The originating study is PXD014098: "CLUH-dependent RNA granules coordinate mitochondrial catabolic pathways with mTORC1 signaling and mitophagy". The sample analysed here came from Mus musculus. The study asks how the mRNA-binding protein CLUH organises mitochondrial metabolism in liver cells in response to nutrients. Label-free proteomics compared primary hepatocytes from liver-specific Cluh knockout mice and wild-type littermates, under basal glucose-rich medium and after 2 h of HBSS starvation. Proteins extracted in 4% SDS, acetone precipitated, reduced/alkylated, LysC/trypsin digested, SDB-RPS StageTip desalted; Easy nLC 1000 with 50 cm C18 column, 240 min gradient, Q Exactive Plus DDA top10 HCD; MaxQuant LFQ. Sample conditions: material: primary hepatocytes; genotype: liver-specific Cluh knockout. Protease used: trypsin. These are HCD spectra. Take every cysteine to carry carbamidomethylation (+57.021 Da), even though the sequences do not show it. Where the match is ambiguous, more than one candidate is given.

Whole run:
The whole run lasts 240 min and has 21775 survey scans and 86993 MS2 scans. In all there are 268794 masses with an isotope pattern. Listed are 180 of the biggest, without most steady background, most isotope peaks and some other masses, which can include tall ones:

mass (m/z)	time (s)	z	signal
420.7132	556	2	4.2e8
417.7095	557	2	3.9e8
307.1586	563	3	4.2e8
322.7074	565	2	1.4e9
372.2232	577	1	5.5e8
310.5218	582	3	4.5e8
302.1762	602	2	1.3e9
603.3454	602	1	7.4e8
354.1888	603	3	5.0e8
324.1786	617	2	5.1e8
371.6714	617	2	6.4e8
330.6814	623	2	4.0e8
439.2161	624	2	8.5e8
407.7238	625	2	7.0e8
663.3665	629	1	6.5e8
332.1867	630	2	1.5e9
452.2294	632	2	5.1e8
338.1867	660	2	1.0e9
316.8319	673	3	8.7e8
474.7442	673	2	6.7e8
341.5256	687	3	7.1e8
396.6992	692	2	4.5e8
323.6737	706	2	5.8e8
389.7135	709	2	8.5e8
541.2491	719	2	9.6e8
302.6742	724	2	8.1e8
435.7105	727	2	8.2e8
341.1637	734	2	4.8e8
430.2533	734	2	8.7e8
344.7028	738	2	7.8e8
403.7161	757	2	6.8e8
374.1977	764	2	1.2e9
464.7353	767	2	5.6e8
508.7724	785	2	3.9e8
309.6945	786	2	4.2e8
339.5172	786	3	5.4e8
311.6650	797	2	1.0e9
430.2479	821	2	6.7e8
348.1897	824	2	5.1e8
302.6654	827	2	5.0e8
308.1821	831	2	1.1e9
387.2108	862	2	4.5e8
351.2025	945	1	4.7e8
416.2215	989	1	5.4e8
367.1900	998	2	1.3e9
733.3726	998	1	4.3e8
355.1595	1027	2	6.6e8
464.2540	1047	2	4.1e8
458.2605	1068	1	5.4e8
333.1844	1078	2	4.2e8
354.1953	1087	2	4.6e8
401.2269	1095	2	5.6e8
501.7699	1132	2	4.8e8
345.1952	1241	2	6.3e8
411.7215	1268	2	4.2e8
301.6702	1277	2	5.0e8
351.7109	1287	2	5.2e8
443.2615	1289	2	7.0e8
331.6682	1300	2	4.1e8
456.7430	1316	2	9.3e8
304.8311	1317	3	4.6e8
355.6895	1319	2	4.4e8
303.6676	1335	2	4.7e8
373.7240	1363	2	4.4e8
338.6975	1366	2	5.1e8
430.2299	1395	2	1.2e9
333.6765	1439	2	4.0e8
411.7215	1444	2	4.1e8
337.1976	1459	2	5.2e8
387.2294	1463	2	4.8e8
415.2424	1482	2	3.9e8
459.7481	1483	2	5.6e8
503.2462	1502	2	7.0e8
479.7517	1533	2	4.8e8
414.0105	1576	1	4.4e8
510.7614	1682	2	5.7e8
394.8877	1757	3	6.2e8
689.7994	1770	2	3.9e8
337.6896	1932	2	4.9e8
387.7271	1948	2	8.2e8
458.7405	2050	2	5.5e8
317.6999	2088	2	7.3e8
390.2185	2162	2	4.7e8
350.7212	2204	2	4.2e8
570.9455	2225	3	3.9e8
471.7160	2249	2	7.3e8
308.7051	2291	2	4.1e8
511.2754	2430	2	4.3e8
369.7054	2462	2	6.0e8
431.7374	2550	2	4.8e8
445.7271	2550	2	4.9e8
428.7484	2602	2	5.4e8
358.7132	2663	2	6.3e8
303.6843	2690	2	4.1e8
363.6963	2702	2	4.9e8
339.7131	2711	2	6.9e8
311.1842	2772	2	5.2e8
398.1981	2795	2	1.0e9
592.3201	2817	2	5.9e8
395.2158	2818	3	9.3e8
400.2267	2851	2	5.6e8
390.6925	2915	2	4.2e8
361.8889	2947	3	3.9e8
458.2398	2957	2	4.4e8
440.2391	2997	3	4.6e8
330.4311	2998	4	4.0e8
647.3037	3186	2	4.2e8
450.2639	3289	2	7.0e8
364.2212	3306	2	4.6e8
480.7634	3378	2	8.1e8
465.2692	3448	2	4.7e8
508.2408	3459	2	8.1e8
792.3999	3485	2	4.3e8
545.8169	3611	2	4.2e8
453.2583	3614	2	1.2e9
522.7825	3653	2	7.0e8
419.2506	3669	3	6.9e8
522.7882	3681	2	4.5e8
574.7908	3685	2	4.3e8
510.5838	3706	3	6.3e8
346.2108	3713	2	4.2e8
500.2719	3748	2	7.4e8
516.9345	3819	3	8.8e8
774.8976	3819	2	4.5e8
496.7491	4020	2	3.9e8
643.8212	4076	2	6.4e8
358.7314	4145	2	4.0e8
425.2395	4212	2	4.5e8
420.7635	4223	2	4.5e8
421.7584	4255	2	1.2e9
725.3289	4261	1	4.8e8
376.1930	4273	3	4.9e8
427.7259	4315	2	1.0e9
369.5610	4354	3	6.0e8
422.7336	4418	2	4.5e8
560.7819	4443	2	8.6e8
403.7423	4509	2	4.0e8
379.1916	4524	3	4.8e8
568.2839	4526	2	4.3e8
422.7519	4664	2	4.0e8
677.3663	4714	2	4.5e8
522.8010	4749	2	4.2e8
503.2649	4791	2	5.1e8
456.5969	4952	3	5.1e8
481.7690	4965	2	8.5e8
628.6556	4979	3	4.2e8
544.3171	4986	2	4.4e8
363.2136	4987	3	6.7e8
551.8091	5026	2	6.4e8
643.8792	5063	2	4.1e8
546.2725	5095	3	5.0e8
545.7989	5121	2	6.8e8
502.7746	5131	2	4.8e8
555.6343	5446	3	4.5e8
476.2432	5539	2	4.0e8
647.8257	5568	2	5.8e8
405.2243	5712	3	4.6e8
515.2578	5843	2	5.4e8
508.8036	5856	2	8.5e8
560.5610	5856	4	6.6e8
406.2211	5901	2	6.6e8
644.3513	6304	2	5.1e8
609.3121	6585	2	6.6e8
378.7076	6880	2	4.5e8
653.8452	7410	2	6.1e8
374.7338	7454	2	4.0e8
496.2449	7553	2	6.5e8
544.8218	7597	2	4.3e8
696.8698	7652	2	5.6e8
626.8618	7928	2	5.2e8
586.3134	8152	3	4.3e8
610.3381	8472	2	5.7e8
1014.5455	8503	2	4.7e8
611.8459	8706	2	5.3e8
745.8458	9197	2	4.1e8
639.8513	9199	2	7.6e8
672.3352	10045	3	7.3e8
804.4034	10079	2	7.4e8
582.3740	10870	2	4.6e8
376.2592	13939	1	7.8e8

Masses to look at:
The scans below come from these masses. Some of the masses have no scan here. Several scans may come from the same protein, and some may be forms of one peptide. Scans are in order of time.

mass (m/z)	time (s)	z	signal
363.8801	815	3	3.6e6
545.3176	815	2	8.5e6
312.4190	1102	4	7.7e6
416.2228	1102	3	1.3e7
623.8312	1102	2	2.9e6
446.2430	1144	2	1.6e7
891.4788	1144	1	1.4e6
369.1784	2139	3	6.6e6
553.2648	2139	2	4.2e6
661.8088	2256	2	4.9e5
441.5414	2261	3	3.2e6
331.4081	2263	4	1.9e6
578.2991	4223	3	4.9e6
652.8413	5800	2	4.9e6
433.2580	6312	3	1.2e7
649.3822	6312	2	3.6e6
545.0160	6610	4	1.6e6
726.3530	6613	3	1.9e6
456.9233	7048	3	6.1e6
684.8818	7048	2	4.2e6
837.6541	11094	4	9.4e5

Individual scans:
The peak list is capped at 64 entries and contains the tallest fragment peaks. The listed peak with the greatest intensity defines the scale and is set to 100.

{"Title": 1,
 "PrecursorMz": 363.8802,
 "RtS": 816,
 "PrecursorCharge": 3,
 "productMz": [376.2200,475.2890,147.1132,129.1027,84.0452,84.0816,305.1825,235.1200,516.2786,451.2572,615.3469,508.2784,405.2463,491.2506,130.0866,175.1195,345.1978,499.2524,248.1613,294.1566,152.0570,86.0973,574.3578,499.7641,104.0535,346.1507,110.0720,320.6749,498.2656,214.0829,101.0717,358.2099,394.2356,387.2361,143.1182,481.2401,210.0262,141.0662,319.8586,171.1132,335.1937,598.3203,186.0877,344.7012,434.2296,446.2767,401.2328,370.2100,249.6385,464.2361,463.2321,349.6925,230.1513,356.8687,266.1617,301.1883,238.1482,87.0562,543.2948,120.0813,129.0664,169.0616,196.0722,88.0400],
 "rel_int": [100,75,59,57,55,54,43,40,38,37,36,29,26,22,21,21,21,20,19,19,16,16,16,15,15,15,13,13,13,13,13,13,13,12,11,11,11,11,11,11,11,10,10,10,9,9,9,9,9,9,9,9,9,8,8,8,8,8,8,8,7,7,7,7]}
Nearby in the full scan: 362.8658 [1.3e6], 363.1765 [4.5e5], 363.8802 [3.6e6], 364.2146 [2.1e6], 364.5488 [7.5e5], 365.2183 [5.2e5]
Leading candidate: KATSQVVAGTK (prob. 99%)
Source protein: Kininogen-1 (Kng1, O08677)
Annotation: 84.05 is Imm-Q-NH3; 84.08 is Imm-K-NH3; 101.07 is Imm-Q; 129.07 is AG internal; 129.10 is y1-H2O; 130.09 is y1-NH3; 143.12 is VA-CO internal; 147.11 is y1; 171.11 is VA internal; 230.15 is y2-H2O; 238.15 is y5++; 248.16 is y2; 249.64 is b5-H2O++; 301.19 is b3; 305.18 is y3; 358.21 is parent-NH3+++; 370.21 is b4-H2O; 376.22 is y4; 475.29 is y5; 498.27 is b5-H2O; 499.25 is b5-NH3; 516.28 is b5; 574.36 is y6; 598.32 is b6-NH3; 615.35 is b6

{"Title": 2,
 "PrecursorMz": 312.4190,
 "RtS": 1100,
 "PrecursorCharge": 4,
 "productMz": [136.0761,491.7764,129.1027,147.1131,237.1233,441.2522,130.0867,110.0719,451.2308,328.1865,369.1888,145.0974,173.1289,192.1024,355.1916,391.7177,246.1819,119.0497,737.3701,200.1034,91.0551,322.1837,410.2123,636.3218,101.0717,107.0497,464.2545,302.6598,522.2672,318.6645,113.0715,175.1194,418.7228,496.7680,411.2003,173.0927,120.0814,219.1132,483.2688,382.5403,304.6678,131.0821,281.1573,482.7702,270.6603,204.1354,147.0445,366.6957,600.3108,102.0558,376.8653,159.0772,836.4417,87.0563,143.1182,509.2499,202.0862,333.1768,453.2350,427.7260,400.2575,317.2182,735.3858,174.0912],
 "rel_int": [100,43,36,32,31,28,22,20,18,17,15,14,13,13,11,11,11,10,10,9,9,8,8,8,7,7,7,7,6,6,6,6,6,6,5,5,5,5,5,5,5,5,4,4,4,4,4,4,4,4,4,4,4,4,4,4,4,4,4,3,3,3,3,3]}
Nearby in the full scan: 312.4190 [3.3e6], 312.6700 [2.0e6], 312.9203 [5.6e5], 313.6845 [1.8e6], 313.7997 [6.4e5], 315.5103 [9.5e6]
Leading candidate: TYTVRNEHVK (prob. 99%)
Source protein: Amine oxidase [flavin-containing] A (Maoa, Q64133)
Annotation: 87.06 is Imm-N; 102.06 is Imm-E; 110.07 is Imm-H; 129.10 is y1-H2O; 130.09 is y1-NH3; 136.08 is Imm-Y; 147.11 is y1; 237.12 is a2; 246.18 is y2; 302.66 is b5-NH3++; 328.19 is y8+++; 382.54 is y9+++; 391.72 is y6++; 441.25 is y7++; 482.77 is y8-H2O++; 483.27 is y8-H2O++ 13C; 491.78 is y8++; 735.39 is b6

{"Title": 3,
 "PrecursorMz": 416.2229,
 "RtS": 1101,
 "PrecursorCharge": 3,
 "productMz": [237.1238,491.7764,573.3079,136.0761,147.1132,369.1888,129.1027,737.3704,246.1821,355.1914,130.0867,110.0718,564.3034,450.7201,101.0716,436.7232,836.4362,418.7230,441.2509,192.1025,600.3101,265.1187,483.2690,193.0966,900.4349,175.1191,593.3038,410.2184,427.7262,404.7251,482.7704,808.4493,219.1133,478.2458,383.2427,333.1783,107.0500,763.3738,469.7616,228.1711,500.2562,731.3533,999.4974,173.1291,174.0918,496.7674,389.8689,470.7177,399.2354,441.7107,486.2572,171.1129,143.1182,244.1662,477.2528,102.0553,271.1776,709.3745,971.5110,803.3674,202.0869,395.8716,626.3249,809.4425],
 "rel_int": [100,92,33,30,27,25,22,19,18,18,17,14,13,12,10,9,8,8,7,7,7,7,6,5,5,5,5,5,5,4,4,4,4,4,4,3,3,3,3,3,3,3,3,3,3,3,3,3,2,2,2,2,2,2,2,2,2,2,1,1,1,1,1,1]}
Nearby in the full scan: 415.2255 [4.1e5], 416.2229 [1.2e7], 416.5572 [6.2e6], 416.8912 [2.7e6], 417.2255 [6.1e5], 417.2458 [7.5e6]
Same neutral mass as scan 2, in a different charge state and at about the same time. Recurring here: that scan's y1, y2, y7++ and y8++.
Leading candidate: TYTVRNEHVK (prob. 99%)
Source protein: Amine oxidase [flavin-containing] A (Maoa, Q64133)
Annotation: 102.06 is Imm-E; 110.07 is Imm-H; 129.10 is y1-H2O; 130.09 is y1-NH3; 136.08 is Imm-Y; 147.11 is y1; 228.17 is y2-H2O; 237.12 is a2; 246.18 is y2; 265.12 is b2; 383.24 is y3; 410.22 is parent-H2O+++; 441.25 is y7++; 482.77 is y8-H2O++; 491.78 is y8++; 564.30 is y9-H2O++; 573.31 is y9++; 626.32 is y5

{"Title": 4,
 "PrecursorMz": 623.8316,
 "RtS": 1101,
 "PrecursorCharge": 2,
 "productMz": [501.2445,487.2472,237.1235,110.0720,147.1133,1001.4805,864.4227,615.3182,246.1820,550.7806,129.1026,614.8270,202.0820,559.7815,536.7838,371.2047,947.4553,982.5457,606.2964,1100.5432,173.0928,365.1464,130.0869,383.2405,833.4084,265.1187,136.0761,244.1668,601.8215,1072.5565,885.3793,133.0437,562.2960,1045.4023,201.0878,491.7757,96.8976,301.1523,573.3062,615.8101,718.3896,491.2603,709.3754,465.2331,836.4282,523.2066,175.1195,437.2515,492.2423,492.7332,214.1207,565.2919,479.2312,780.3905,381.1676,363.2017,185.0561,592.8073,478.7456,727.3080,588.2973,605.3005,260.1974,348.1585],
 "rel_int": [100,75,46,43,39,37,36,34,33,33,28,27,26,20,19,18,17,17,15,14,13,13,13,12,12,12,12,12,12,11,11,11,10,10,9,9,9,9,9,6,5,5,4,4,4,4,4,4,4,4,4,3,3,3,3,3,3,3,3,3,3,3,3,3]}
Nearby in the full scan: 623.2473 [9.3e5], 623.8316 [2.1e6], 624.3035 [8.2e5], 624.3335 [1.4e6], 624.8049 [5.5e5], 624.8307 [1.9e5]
The same neutral mass as scan 2, in a different charge state and at about the same time. Shared peaks include that scan's y1, y2 and y8++.
Leading candidate: TYTVRNEHVK (prob. 99%)
Source protein: Amine oxidase [flavin-containing] A (Maoa, Q64133)
Annotation: 110.07 is Imm-H; 129.10 is y1-H2O; 130.09 is y1-NH3; 136.08 is Imm-Y; 147.11 is y1; 237.12 is a2; 246.18 is y2; 265.12 is b2; 348.16 is b3-H2O; 383.24 is y3; 465.23 is b4; 491.78 is y8++; 492.24 is b8-H2O++; 492.73 is b8-NH3++; 501.24 is b8++; 550.78 is b9++; 573.31 is y9++; 614.83 is parent-H2O++; 615.32 is parent-NH3++; 836.43 is a7; 864.42 is b7; 982.55 is y8; 1001.48 is b8; 1072.56 is a9; 1100.54 is b9

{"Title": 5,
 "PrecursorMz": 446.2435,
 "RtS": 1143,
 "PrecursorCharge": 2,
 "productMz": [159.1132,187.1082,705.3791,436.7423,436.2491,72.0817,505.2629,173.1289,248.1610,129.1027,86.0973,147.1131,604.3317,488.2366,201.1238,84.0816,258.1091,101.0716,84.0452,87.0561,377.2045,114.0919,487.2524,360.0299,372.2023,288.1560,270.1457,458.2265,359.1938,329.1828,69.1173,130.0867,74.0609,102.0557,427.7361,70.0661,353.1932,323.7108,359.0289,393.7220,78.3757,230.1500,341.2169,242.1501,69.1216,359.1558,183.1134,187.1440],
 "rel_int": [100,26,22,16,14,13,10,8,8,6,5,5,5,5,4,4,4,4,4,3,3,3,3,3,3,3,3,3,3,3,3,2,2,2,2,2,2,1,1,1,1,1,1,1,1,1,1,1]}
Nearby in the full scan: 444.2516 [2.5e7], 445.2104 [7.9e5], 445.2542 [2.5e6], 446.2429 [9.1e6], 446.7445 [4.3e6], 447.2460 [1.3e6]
Leading candidate: SVTVQETK (prob. 99%)
Source protein: Kininogen-1 (Kng1, O08677)
Annotation: 72.08 is Imm-V; 74.06 is Imm-T; 84.05 is Imm-E-H2O; 84.08 is Imm-K-NH3; 101.07 is Imm-Q; 102.06 is Imm-E; 129.10 is y1-H2O; 130.09 is y1-NH3; 147.11 is y1; 159.11 is a2; 173.13 is VT-CO internal; 183.11 is VT-H2O internal; 187.11 is b2; 201.12 is VT internal; 230.15 is y2-H2O; 248.16 is y2; 258.11 is QE internal; 270.15 is b3-H2O; 288.16 is b3; 329.18 is TVQ internal; 353.19 is y6++; 359.16 is QET internal; 359.19 is y3-H2O; 377.20 is y3; 393.72 is y7-H2O++; 458.23 is TVQE internal; 487.25 is y4-H2O; 488.24 is y4-NH3; 505.26 is y4; 604.33 is y5; 705.38 is y6

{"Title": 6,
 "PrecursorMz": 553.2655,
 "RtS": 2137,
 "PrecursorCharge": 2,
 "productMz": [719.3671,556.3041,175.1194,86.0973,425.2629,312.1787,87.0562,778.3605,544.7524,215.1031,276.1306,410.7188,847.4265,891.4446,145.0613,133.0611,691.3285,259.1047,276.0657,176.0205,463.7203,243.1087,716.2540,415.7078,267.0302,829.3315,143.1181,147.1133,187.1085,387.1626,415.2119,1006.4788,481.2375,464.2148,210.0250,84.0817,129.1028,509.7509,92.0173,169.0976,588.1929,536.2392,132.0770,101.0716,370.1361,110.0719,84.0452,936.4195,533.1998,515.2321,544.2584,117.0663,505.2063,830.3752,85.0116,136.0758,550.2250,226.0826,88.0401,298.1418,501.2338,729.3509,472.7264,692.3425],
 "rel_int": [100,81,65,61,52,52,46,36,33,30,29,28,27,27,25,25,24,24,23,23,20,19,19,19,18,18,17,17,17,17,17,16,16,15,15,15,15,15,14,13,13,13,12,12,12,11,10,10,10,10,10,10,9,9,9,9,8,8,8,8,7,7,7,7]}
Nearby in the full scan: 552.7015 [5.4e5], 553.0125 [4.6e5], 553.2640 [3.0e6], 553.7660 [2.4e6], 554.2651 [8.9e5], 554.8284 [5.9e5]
Leading candidate: SGNQYMLHR (prob. 99%)
Source protein: Kininogen-1 (Kng1, O08677)
Annotation: 84.05 is Imm-Q-NH3; 86.10 is Imm-L/I; 87.06 is Imm-N; 101.07 is Imm-Q; 110.07 is Imm-H; 117.07 is a2; 136.08 is Imm-Y; 145.06 is b2; 175.12 is y1; 243.11 is NQ internal; 259.10 is b3; 312.18 is y2; 370.14 is b4-NH3; 387.16 is b4; 415.71 is y6-NH3++; 425.26 is y3; 472.73 is y7-NH3++; 481.24 is y7++; 501.23 is y8-NH3++; 509.75 is y8++; 533.20 is b5-NH3; 544.26 is parent-H2O++; 544.75 is parent-NH3++; 550.23 is b5; 556.30 is y4; 719.37 is y5; 847.43 is y6

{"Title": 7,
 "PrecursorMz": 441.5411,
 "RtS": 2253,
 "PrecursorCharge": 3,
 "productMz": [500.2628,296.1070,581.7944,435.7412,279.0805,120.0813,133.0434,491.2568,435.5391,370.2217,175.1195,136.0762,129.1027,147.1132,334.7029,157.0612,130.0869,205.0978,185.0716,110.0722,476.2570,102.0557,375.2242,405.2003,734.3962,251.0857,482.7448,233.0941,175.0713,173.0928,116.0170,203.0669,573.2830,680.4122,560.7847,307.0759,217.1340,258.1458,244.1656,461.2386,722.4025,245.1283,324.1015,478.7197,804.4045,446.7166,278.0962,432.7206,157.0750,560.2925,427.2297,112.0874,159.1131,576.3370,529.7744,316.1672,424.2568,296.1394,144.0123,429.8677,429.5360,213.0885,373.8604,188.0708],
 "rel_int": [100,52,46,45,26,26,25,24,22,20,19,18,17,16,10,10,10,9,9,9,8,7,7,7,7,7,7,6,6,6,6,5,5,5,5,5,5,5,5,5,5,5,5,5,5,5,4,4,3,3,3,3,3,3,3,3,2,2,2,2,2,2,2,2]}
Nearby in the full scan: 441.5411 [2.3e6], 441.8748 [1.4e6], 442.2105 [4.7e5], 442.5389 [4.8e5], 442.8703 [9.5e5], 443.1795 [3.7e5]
Leading candidate: CYEMASHLRR (prob. 99%)
Source protein: Profilin-1 (Pfn1, P62962)
Annotation: 102.06 is Imm-E; 110.07 is Imm-H; 112.09 is Imm-R-NH3; 133.04 is a1; 136.08 is Imm-Y; 175.12 is y1; 296.11 is a2; 324.10 is b2; 334.70 is y5++; 370.22 is y6++; 427.23 is y7-NH3++; 435.54 is parent-H2O+++; 435.74 is y7++; 491.26 is y8-H2O++; 500.26 is y8++; 573.28 is y9-NH3++; 581.79 is y9++; 722.40 is y6-NH3

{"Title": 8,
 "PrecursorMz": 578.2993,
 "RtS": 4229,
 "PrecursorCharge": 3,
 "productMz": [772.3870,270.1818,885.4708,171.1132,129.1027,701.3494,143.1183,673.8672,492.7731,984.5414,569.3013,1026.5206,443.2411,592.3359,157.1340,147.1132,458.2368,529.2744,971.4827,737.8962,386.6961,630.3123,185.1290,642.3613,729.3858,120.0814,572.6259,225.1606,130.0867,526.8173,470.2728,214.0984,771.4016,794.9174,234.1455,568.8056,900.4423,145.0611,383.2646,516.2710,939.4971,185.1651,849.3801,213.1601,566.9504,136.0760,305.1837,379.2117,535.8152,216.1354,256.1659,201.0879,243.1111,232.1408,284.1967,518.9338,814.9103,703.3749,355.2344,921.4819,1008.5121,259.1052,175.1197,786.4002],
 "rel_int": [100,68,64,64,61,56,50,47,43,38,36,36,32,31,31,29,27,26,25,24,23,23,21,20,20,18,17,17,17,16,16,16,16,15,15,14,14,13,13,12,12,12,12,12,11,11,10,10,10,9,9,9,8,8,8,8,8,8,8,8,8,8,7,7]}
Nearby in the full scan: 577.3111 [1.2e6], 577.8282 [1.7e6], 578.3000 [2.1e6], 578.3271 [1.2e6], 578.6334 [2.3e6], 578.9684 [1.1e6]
Against scan 6, this peptide measures about 627.36 Da heavier. Recurring here: that scan's b2 and b3. Moved by the same mass, divided by the ion's charge: that scan's y7++ to 794.92 (y13++ here).
Leading candidate: SGNQYMLHRVIEGTK (prob. 99%)
Source protein: Kininogen-1 (Kng1, O08677)
Annotation: 129.10 is y1-H2O; 130.09 is y1-NH3; 136.08 is Imm-Y; 145.06 is b2; 147.11 is y1; 259.11 is b3; 305.18 is y3; 470.27 is y8++; 526.82 is y9++; 572.63 is parent-NH3+++; 592.34 is y10++; 673.87 is y11++; 729.39 is y12-NH3++; 737.90 is y12++; 786.40 is y13-NH3++; 794.92 is y13++; 814.91 is y14-NH3++
Probable second peptide in the scan: AVVLAANHFGR, charge 2, m/z 577.83; its peaks: 171.11 is b2; 175.12 is y1; 232.14 is y2; 270.18 is b3; 379.21 is y3; 383.26 is b4; 516.27 is y4; 630.31 is y5; 701.35 is y6; 772.39 is y7; 885.47 is y8; 984.54 is y9

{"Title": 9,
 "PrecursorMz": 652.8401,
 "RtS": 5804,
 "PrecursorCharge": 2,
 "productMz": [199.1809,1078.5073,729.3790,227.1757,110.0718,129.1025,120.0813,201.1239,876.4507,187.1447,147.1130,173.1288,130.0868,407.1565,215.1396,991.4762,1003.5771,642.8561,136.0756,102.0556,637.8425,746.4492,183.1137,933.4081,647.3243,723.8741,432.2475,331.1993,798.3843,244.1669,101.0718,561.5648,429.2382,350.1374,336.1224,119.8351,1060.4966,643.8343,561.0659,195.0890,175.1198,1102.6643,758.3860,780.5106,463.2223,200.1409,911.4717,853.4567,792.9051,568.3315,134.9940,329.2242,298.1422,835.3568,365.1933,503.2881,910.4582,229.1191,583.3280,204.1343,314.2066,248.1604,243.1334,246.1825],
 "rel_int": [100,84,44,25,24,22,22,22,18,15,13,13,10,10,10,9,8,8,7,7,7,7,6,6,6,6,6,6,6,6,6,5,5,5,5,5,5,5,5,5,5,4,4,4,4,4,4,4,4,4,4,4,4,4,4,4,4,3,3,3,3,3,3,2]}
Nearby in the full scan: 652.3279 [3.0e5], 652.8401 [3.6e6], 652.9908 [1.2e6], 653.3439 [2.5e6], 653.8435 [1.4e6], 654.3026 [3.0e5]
Leading candidate: LISDFPEATSPK (prob. 99%)
Source protein: Kininogen-1 (Kng1, O08677)
Annotation: 102.06 is Imm-E; 120.08 is Imm-F; 129.10 is y1-H2O; 130.09 is y1-NH3; 147.11 is y1; 173.13 is IS-CO internal; 183.11 is IS-H2O internal; 199.18 is a2; 201.12 is IS internal; 227.18 is b2; 244.17 is y2; 298.14 is PEA internal; 314.21 is b3; 331.20 is y3; 350.14 is SDF internal; 365.19 is y7++; 429.24 is b4; 432.25 is y4; 463.22 is ISDF internal; 503.29 is y5; 643.83 is parent-H2O++; 729.38 is y7; 876.45 is y8; 991.48 is y9; 1060.50 is y10-H2O; 1078.51 is y10

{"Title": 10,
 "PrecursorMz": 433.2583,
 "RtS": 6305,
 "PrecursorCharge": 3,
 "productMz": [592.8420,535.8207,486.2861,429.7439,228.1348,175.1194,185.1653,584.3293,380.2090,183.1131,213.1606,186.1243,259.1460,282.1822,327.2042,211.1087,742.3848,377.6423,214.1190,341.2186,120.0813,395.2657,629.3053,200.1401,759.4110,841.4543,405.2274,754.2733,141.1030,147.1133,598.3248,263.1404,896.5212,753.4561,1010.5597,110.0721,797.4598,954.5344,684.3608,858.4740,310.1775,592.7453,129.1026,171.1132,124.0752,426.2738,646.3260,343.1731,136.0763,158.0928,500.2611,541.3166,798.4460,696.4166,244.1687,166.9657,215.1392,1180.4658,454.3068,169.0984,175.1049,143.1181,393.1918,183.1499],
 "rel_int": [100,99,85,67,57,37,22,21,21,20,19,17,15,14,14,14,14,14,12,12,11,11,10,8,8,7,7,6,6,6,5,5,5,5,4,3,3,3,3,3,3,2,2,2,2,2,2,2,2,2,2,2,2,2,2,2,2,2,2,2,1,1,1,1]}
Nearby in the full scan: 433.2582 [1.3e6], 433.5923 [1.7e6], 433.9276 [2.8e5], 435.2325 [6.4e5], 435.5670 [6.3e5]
Leading candidate: INVLVLEARDR (prob. 99%)
Source protein: Amine oxidase [flavin-containing] A (Maoa, Q64133)
Annotation: 158.09 is y1-NH3; 175.12 is y1; 185.17 is VL-CO internal; 186.12 is NV-CO internal; 200.14 is a2; 211.11 is b2-NH3; 213.16 is VL internal; 214.12 is NV internal; 228.13 is b2; 259.15 is y4++; 310.18 is b3-NH3; 327.20 is b3; 343.17 is ARD internal; 380.21 is y6++; 426.27 is NVLV internal; 429.74 is y7++; 486.29 is y8++; 500.26 is y4-NH3; 535.82 is y9++; 584.33 is y10-NH3++; 592.84 is y10++; 629.31 is y5-NH3; 646.33 is y5; 742.38 is y6-NH3; 759.41 is y6; 841.45 is y7-NH3; 858.47 is y7; 954.53 is y8-NH3

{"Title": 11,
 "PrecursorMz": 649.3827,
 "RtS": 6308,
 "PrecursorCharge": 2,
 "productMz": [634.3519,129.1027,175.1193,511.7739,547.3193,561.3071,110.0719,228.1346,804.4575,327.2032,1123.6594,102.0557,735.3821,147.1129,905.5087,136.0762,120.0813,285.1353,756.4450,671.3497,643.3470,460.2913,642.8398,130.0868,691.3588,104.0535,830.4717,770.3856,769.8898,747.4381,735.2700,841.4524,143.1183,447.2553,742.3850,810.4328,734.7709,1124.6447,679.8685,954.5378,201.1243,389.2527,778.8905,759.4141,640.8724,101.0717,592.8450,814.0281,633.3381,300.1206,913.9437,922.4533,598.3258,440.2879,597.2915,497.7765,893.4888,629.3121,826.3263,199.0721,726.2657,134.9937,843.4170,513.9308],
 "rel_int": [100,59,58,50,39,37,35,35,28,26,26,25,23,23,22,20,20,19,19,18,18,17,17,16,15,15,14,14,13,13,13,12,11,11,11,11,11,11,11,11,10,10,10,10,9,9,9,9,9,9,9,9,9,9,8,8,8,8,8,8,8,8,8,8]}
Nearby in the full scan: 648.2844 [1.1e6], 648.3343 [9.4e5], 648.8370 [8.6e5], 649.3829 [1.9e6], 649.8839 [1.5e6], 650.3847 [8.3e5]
Same neutral mass as scan 10, at another charge and at about the same time. Shared peaks include that scan's b2, b3, y1, y6 and y10++.
Leading candidate: INVLVLEARDR (prob. 99%)
Source protein: Amine oxidase [flavin-containing] A (Maoa, Q64133)
Annotation: 102.06 is Imm-E; 175.12 is y1; 228.13 is b2; 327.20 is b3; 440.29 is b4; 592.85 is y10++; 640.87 is parent-NH3++; 742.39 is y6-NH3; 759.41 is y6; 841.45 is y7-NH3; 954.54 is y8-NH3; 1123.66 is b10
Probable second peptide in the scan: QRTGLSIHEVYGQSETGISSATLR, charge 4, m/z 648.34; its peaks: 389.25 is y3; 460.29 is y4; 547.32 is y5; 634.35 is y6; 747.44 is y7; 804.46 is y8; 905.51 is y9

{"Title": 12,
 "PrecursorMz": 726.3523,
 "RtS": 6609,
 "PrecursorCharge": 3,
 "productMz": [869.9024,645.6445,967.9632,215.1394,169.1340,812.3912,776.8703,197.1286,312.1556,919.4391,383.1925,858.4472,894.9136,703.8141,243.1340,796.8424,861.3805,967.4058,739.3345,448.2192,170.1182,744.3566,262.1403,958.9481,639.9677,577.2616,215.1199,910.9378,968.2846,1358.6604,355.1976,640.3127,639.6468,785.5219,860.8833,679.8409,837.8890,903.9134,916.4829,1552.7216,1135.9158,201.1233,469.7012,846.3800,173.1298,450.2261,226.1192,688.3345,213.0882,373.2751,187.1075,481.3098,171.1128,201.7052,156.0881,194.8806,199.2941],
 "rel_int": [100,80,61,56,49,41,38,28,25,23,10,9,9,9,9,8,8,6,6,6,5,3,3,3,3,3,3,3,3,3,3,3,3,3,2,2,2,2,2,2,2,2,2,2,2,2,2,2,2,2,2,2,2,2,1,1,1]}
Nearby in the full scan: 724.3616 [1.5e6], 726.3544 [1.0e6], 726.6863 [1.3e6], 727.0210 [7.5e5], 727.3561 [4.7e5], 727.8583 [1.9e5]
Leading candidate: EIPVDAPWQARHAEEWDK (prob. 90%)
Source protein: Amine oxidase [flavin-containing] A (Maoa, Q64133)
Annotation: 169.13 is PV-CO internal; 197.13 is PV internal; 215.14 is a2; 243.13 is b2; 262.14 is y2; 312.16 is PVD internal; 383.19 is PVDA internal; 448.22 is y3; 577.26 is y4; 645.64 is y16+++; 776.87 is y12++; 812.39 is y13++; 861.38 is y14-NH3++; 869.90 is y14++; 919.44 is y15++; 958.95 is y16-H2O++; 967.96 is y16++; 1552.72 is y12

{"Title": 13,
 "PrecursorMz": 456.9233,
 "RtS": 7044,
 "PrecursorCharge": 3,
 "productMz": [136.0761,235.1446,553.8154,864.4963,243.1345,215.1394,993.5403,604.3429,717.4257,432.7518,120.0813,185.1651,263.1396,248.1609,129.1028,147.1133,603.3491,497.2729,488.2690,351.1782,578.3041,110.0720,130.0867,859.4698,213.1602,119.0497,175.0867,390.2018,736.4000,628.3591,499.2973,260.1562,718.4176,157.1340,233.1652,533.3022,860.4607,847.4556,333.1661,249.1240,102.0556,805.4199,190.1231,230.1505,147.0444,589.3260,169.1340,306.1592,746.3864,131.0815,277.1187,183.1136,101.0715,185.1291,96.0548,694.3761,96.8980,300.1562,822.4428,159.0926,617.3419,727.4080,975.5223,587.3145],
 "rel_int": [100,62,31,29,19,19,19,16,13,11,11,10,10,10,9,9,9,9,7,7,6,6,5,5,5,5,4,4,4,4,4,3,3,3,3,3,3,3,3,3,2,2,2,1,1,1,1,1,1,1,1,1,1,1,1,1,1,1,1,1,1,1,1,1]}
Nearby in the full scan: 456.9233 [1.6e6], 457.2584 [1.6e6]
Leading candidate: YVIEFIARETK (prob. 99%)
Source protein: Kininogen-1 (Kng1, O08677)
Annotation: 102.06 is Imm-E; 120.08 is Imm-F; 129.10 is y1-H2O; 130.09 is y1-NH3; 136.08 is Imm-Y; 147.11 is y1; 157.13 is IA-CO internal; 185.13 is IA internal; 185.17 is VI-CO internal; 213.16 is VI internal; 215.14 is IE-CO internal; 230.15 is y2-H2O; 235.14 is a2; 243.13 is IE internal; 248.16 is y2; 249.12 is EF-CO internal; 263.14 is b2; 277.12 is EF internal; 390.20 is IEF internal; 432.75 is y7++; 488.27 is b8-NH3++; 497.27 is y8++; 533.30 is y4; 553.82 is y9++; 587.31 is y5-NH3; 603.35 is y10++; 604.34 is y5; 717.43 is y6; 864.50 is y7; 993.54 is y8

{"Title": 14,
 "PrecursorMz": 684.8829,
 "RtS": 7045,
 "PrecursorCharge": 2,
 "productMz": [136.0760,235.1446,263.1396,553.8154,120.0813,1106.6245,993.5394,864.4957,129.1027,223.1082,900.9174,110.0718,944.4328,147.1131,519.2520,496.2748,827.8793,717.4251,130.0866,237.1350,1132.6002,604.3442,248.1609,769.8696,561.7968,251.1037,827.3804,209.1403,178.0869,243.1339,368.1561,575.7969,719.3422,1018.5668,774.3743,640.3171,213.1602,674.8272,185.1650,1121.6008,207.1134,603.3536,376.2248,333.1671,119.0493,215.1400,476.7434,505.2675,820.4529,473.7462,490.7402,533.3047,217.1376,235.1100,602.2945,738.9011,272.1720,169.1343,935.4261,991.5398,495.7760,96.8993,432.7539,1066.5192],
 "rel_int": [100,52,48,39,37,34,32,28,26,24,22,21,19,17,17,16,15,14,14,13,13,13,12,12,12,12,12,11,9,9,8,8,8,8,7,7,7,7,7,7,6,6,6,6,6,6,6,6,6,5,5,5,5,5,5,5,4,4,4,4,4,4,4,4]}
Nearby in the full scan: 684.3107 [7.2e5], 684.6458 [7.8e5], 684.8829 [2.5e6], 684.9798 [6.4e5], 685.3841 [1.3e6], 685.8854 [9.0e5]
Same neutral mass as scan 13, in a different charge state and at about the same time. The peaks in common include scan 13's y4, y5, y6, y7, y7++, y8, y9++ and y10++.
Leading candidate: YVIEFIARETK (prob. 99%)
Source protein: Kininogen-1 (Kng1, O08677)
Annotation: 120.08 is Imm-F; 129.10 is y1-H2O; 130.09 is y1-NH3; 136.08 is Imm-Y; 147.11 is y1; 185.17 is VI-CO internal; 213.16 is VI internal; 215.14 is IE-CO internal; 235.14 is a2; 243.13 is IE internal; 248.16 is y2; 263.14 is b2; 376.22 is b3; 432.75 is y7++; 505.27 is b4; 533.30 is y4; 553.82 is y9++; 603.35 is y10++; 604.34 is y5; 717.43 is y6; 864.50 is y7; 993.54 is y8; 1106.62 is y9; 1121.60 is b9

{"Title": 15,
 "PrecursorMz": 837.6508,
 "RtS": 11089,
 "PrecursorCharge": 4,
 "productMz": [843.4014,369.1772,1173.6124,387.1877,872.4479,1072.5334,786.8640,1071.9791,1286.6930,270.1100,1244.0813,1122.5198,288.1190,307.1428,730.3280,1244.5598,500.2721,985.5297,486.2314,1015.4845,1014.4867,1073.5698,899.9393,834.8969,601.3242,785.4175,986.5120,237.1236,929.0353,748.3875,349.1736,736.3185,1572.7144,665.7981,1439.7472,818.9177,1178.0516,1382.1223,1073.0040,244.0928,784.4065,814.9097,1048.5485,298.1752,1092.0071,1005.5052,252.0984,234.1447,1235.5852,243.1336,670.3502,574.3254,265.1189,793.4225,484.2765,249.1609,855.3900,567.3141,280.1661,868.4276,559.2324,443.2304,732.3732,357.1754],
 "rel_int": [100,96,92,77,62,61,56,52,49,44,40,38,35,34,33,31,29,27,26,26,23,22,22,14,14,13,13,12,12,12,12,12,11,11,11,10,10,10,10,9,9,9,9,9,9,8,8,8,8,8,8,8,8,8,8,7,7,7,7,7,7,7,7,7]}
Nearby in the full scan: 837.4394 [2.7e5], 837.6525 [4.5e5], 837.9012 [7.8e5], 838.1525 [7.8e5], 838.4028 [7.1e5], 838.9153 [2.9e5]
Leading candidate: LSSPVTYIDQTDDNIIIETLNHEHYECK (prob. 99%)
Source protein: Amine oxidase [flavin-containing] A (Maoa, Q64133)
Annotation: 280.17 is PVT-H2O internal; 298.18 is PVT internal; 307.14 is y2; 357.18 is IDQ internal; 484.28 is b5; 567.31 is b6-H2O; 574.33 is PVTYI internal; 665.80 is y10++; 730.33 is y11++; 736.32 is y5; 748.39 is b7; 786.86 is y12++; 834.90 is y13-NH3++; 843.40 is y13++; 899.94 is y14++; 1014.49 is y16++; 1071.98 is y17++; 1122.52 is y18++; 1178.05 is y19-NH3++; 1244.08 is y20++; 1382.12 is y22++; 1572.71 is y12

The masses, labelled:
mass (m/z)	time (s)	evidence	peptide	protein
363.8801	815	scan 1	KATSQVVAGTK	Kng1
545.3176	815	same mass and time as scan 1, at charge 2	KATSQVVAGTK	Kng1
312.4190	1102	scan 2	TYTVRNEHVK	Maoa
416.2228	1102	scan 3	TYTVRNEHVK	Maoa
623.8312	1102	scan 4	TYTVRNEHVK	Maoa
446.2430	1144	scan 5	SVTVQETK	Kng1
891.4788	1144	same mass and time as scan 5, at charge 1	SVTVQETK	Kng1
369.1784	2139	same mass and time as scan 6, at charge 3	SGNQYMLHR	Kng1
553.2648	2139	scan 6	SGNQYMLHR	Kng1
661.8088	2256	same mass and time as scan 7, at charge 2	CYEMASHLRR	Pfn1
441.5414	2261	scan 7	CYEMASHLRR	Pfn1
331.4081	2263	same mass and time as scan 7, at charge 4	CYEMASHLRR	Pfn1
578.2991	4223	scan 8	SGNQYMLHRVIEGTK	Kng1
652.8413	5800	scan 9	LISDFPEATSPK	Kng1
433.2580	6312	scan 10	INVLVLEARDR	Maoa
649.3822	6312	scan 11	INVLVLEARDR	Maoa
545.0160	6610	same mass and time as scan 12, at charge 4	EIPVDAPWQARHAEEWDK	Maoa
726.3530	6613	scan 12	EIPVDAPWQARHAEEWDK	Maoa
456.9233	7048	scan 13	YVIEFIARETK	Kng1
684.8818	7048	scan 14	YVIEFIARETK	Kng1
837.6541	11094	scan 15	LSSPVTYIDQTDDNIIIETLNHEHYECK	Maoa

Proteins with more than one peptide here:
- Scans 1, 5, 6, 8, 9, 13 and 14: 6 peptides of Kininogen-1 (Kng1, O08677). These scans cover residues 50-64, 305-326, 389-396 and 619-630 of its 661 residues.
- Scans 2, 3, 4, 10, 11, 12 and 15: 4 peptides of Amine oxidase [flavin-containing] A (Maoa, Q64133). These scans cover residues 37-47, 52-61, 137-154 and 240-267 of its 526 residues.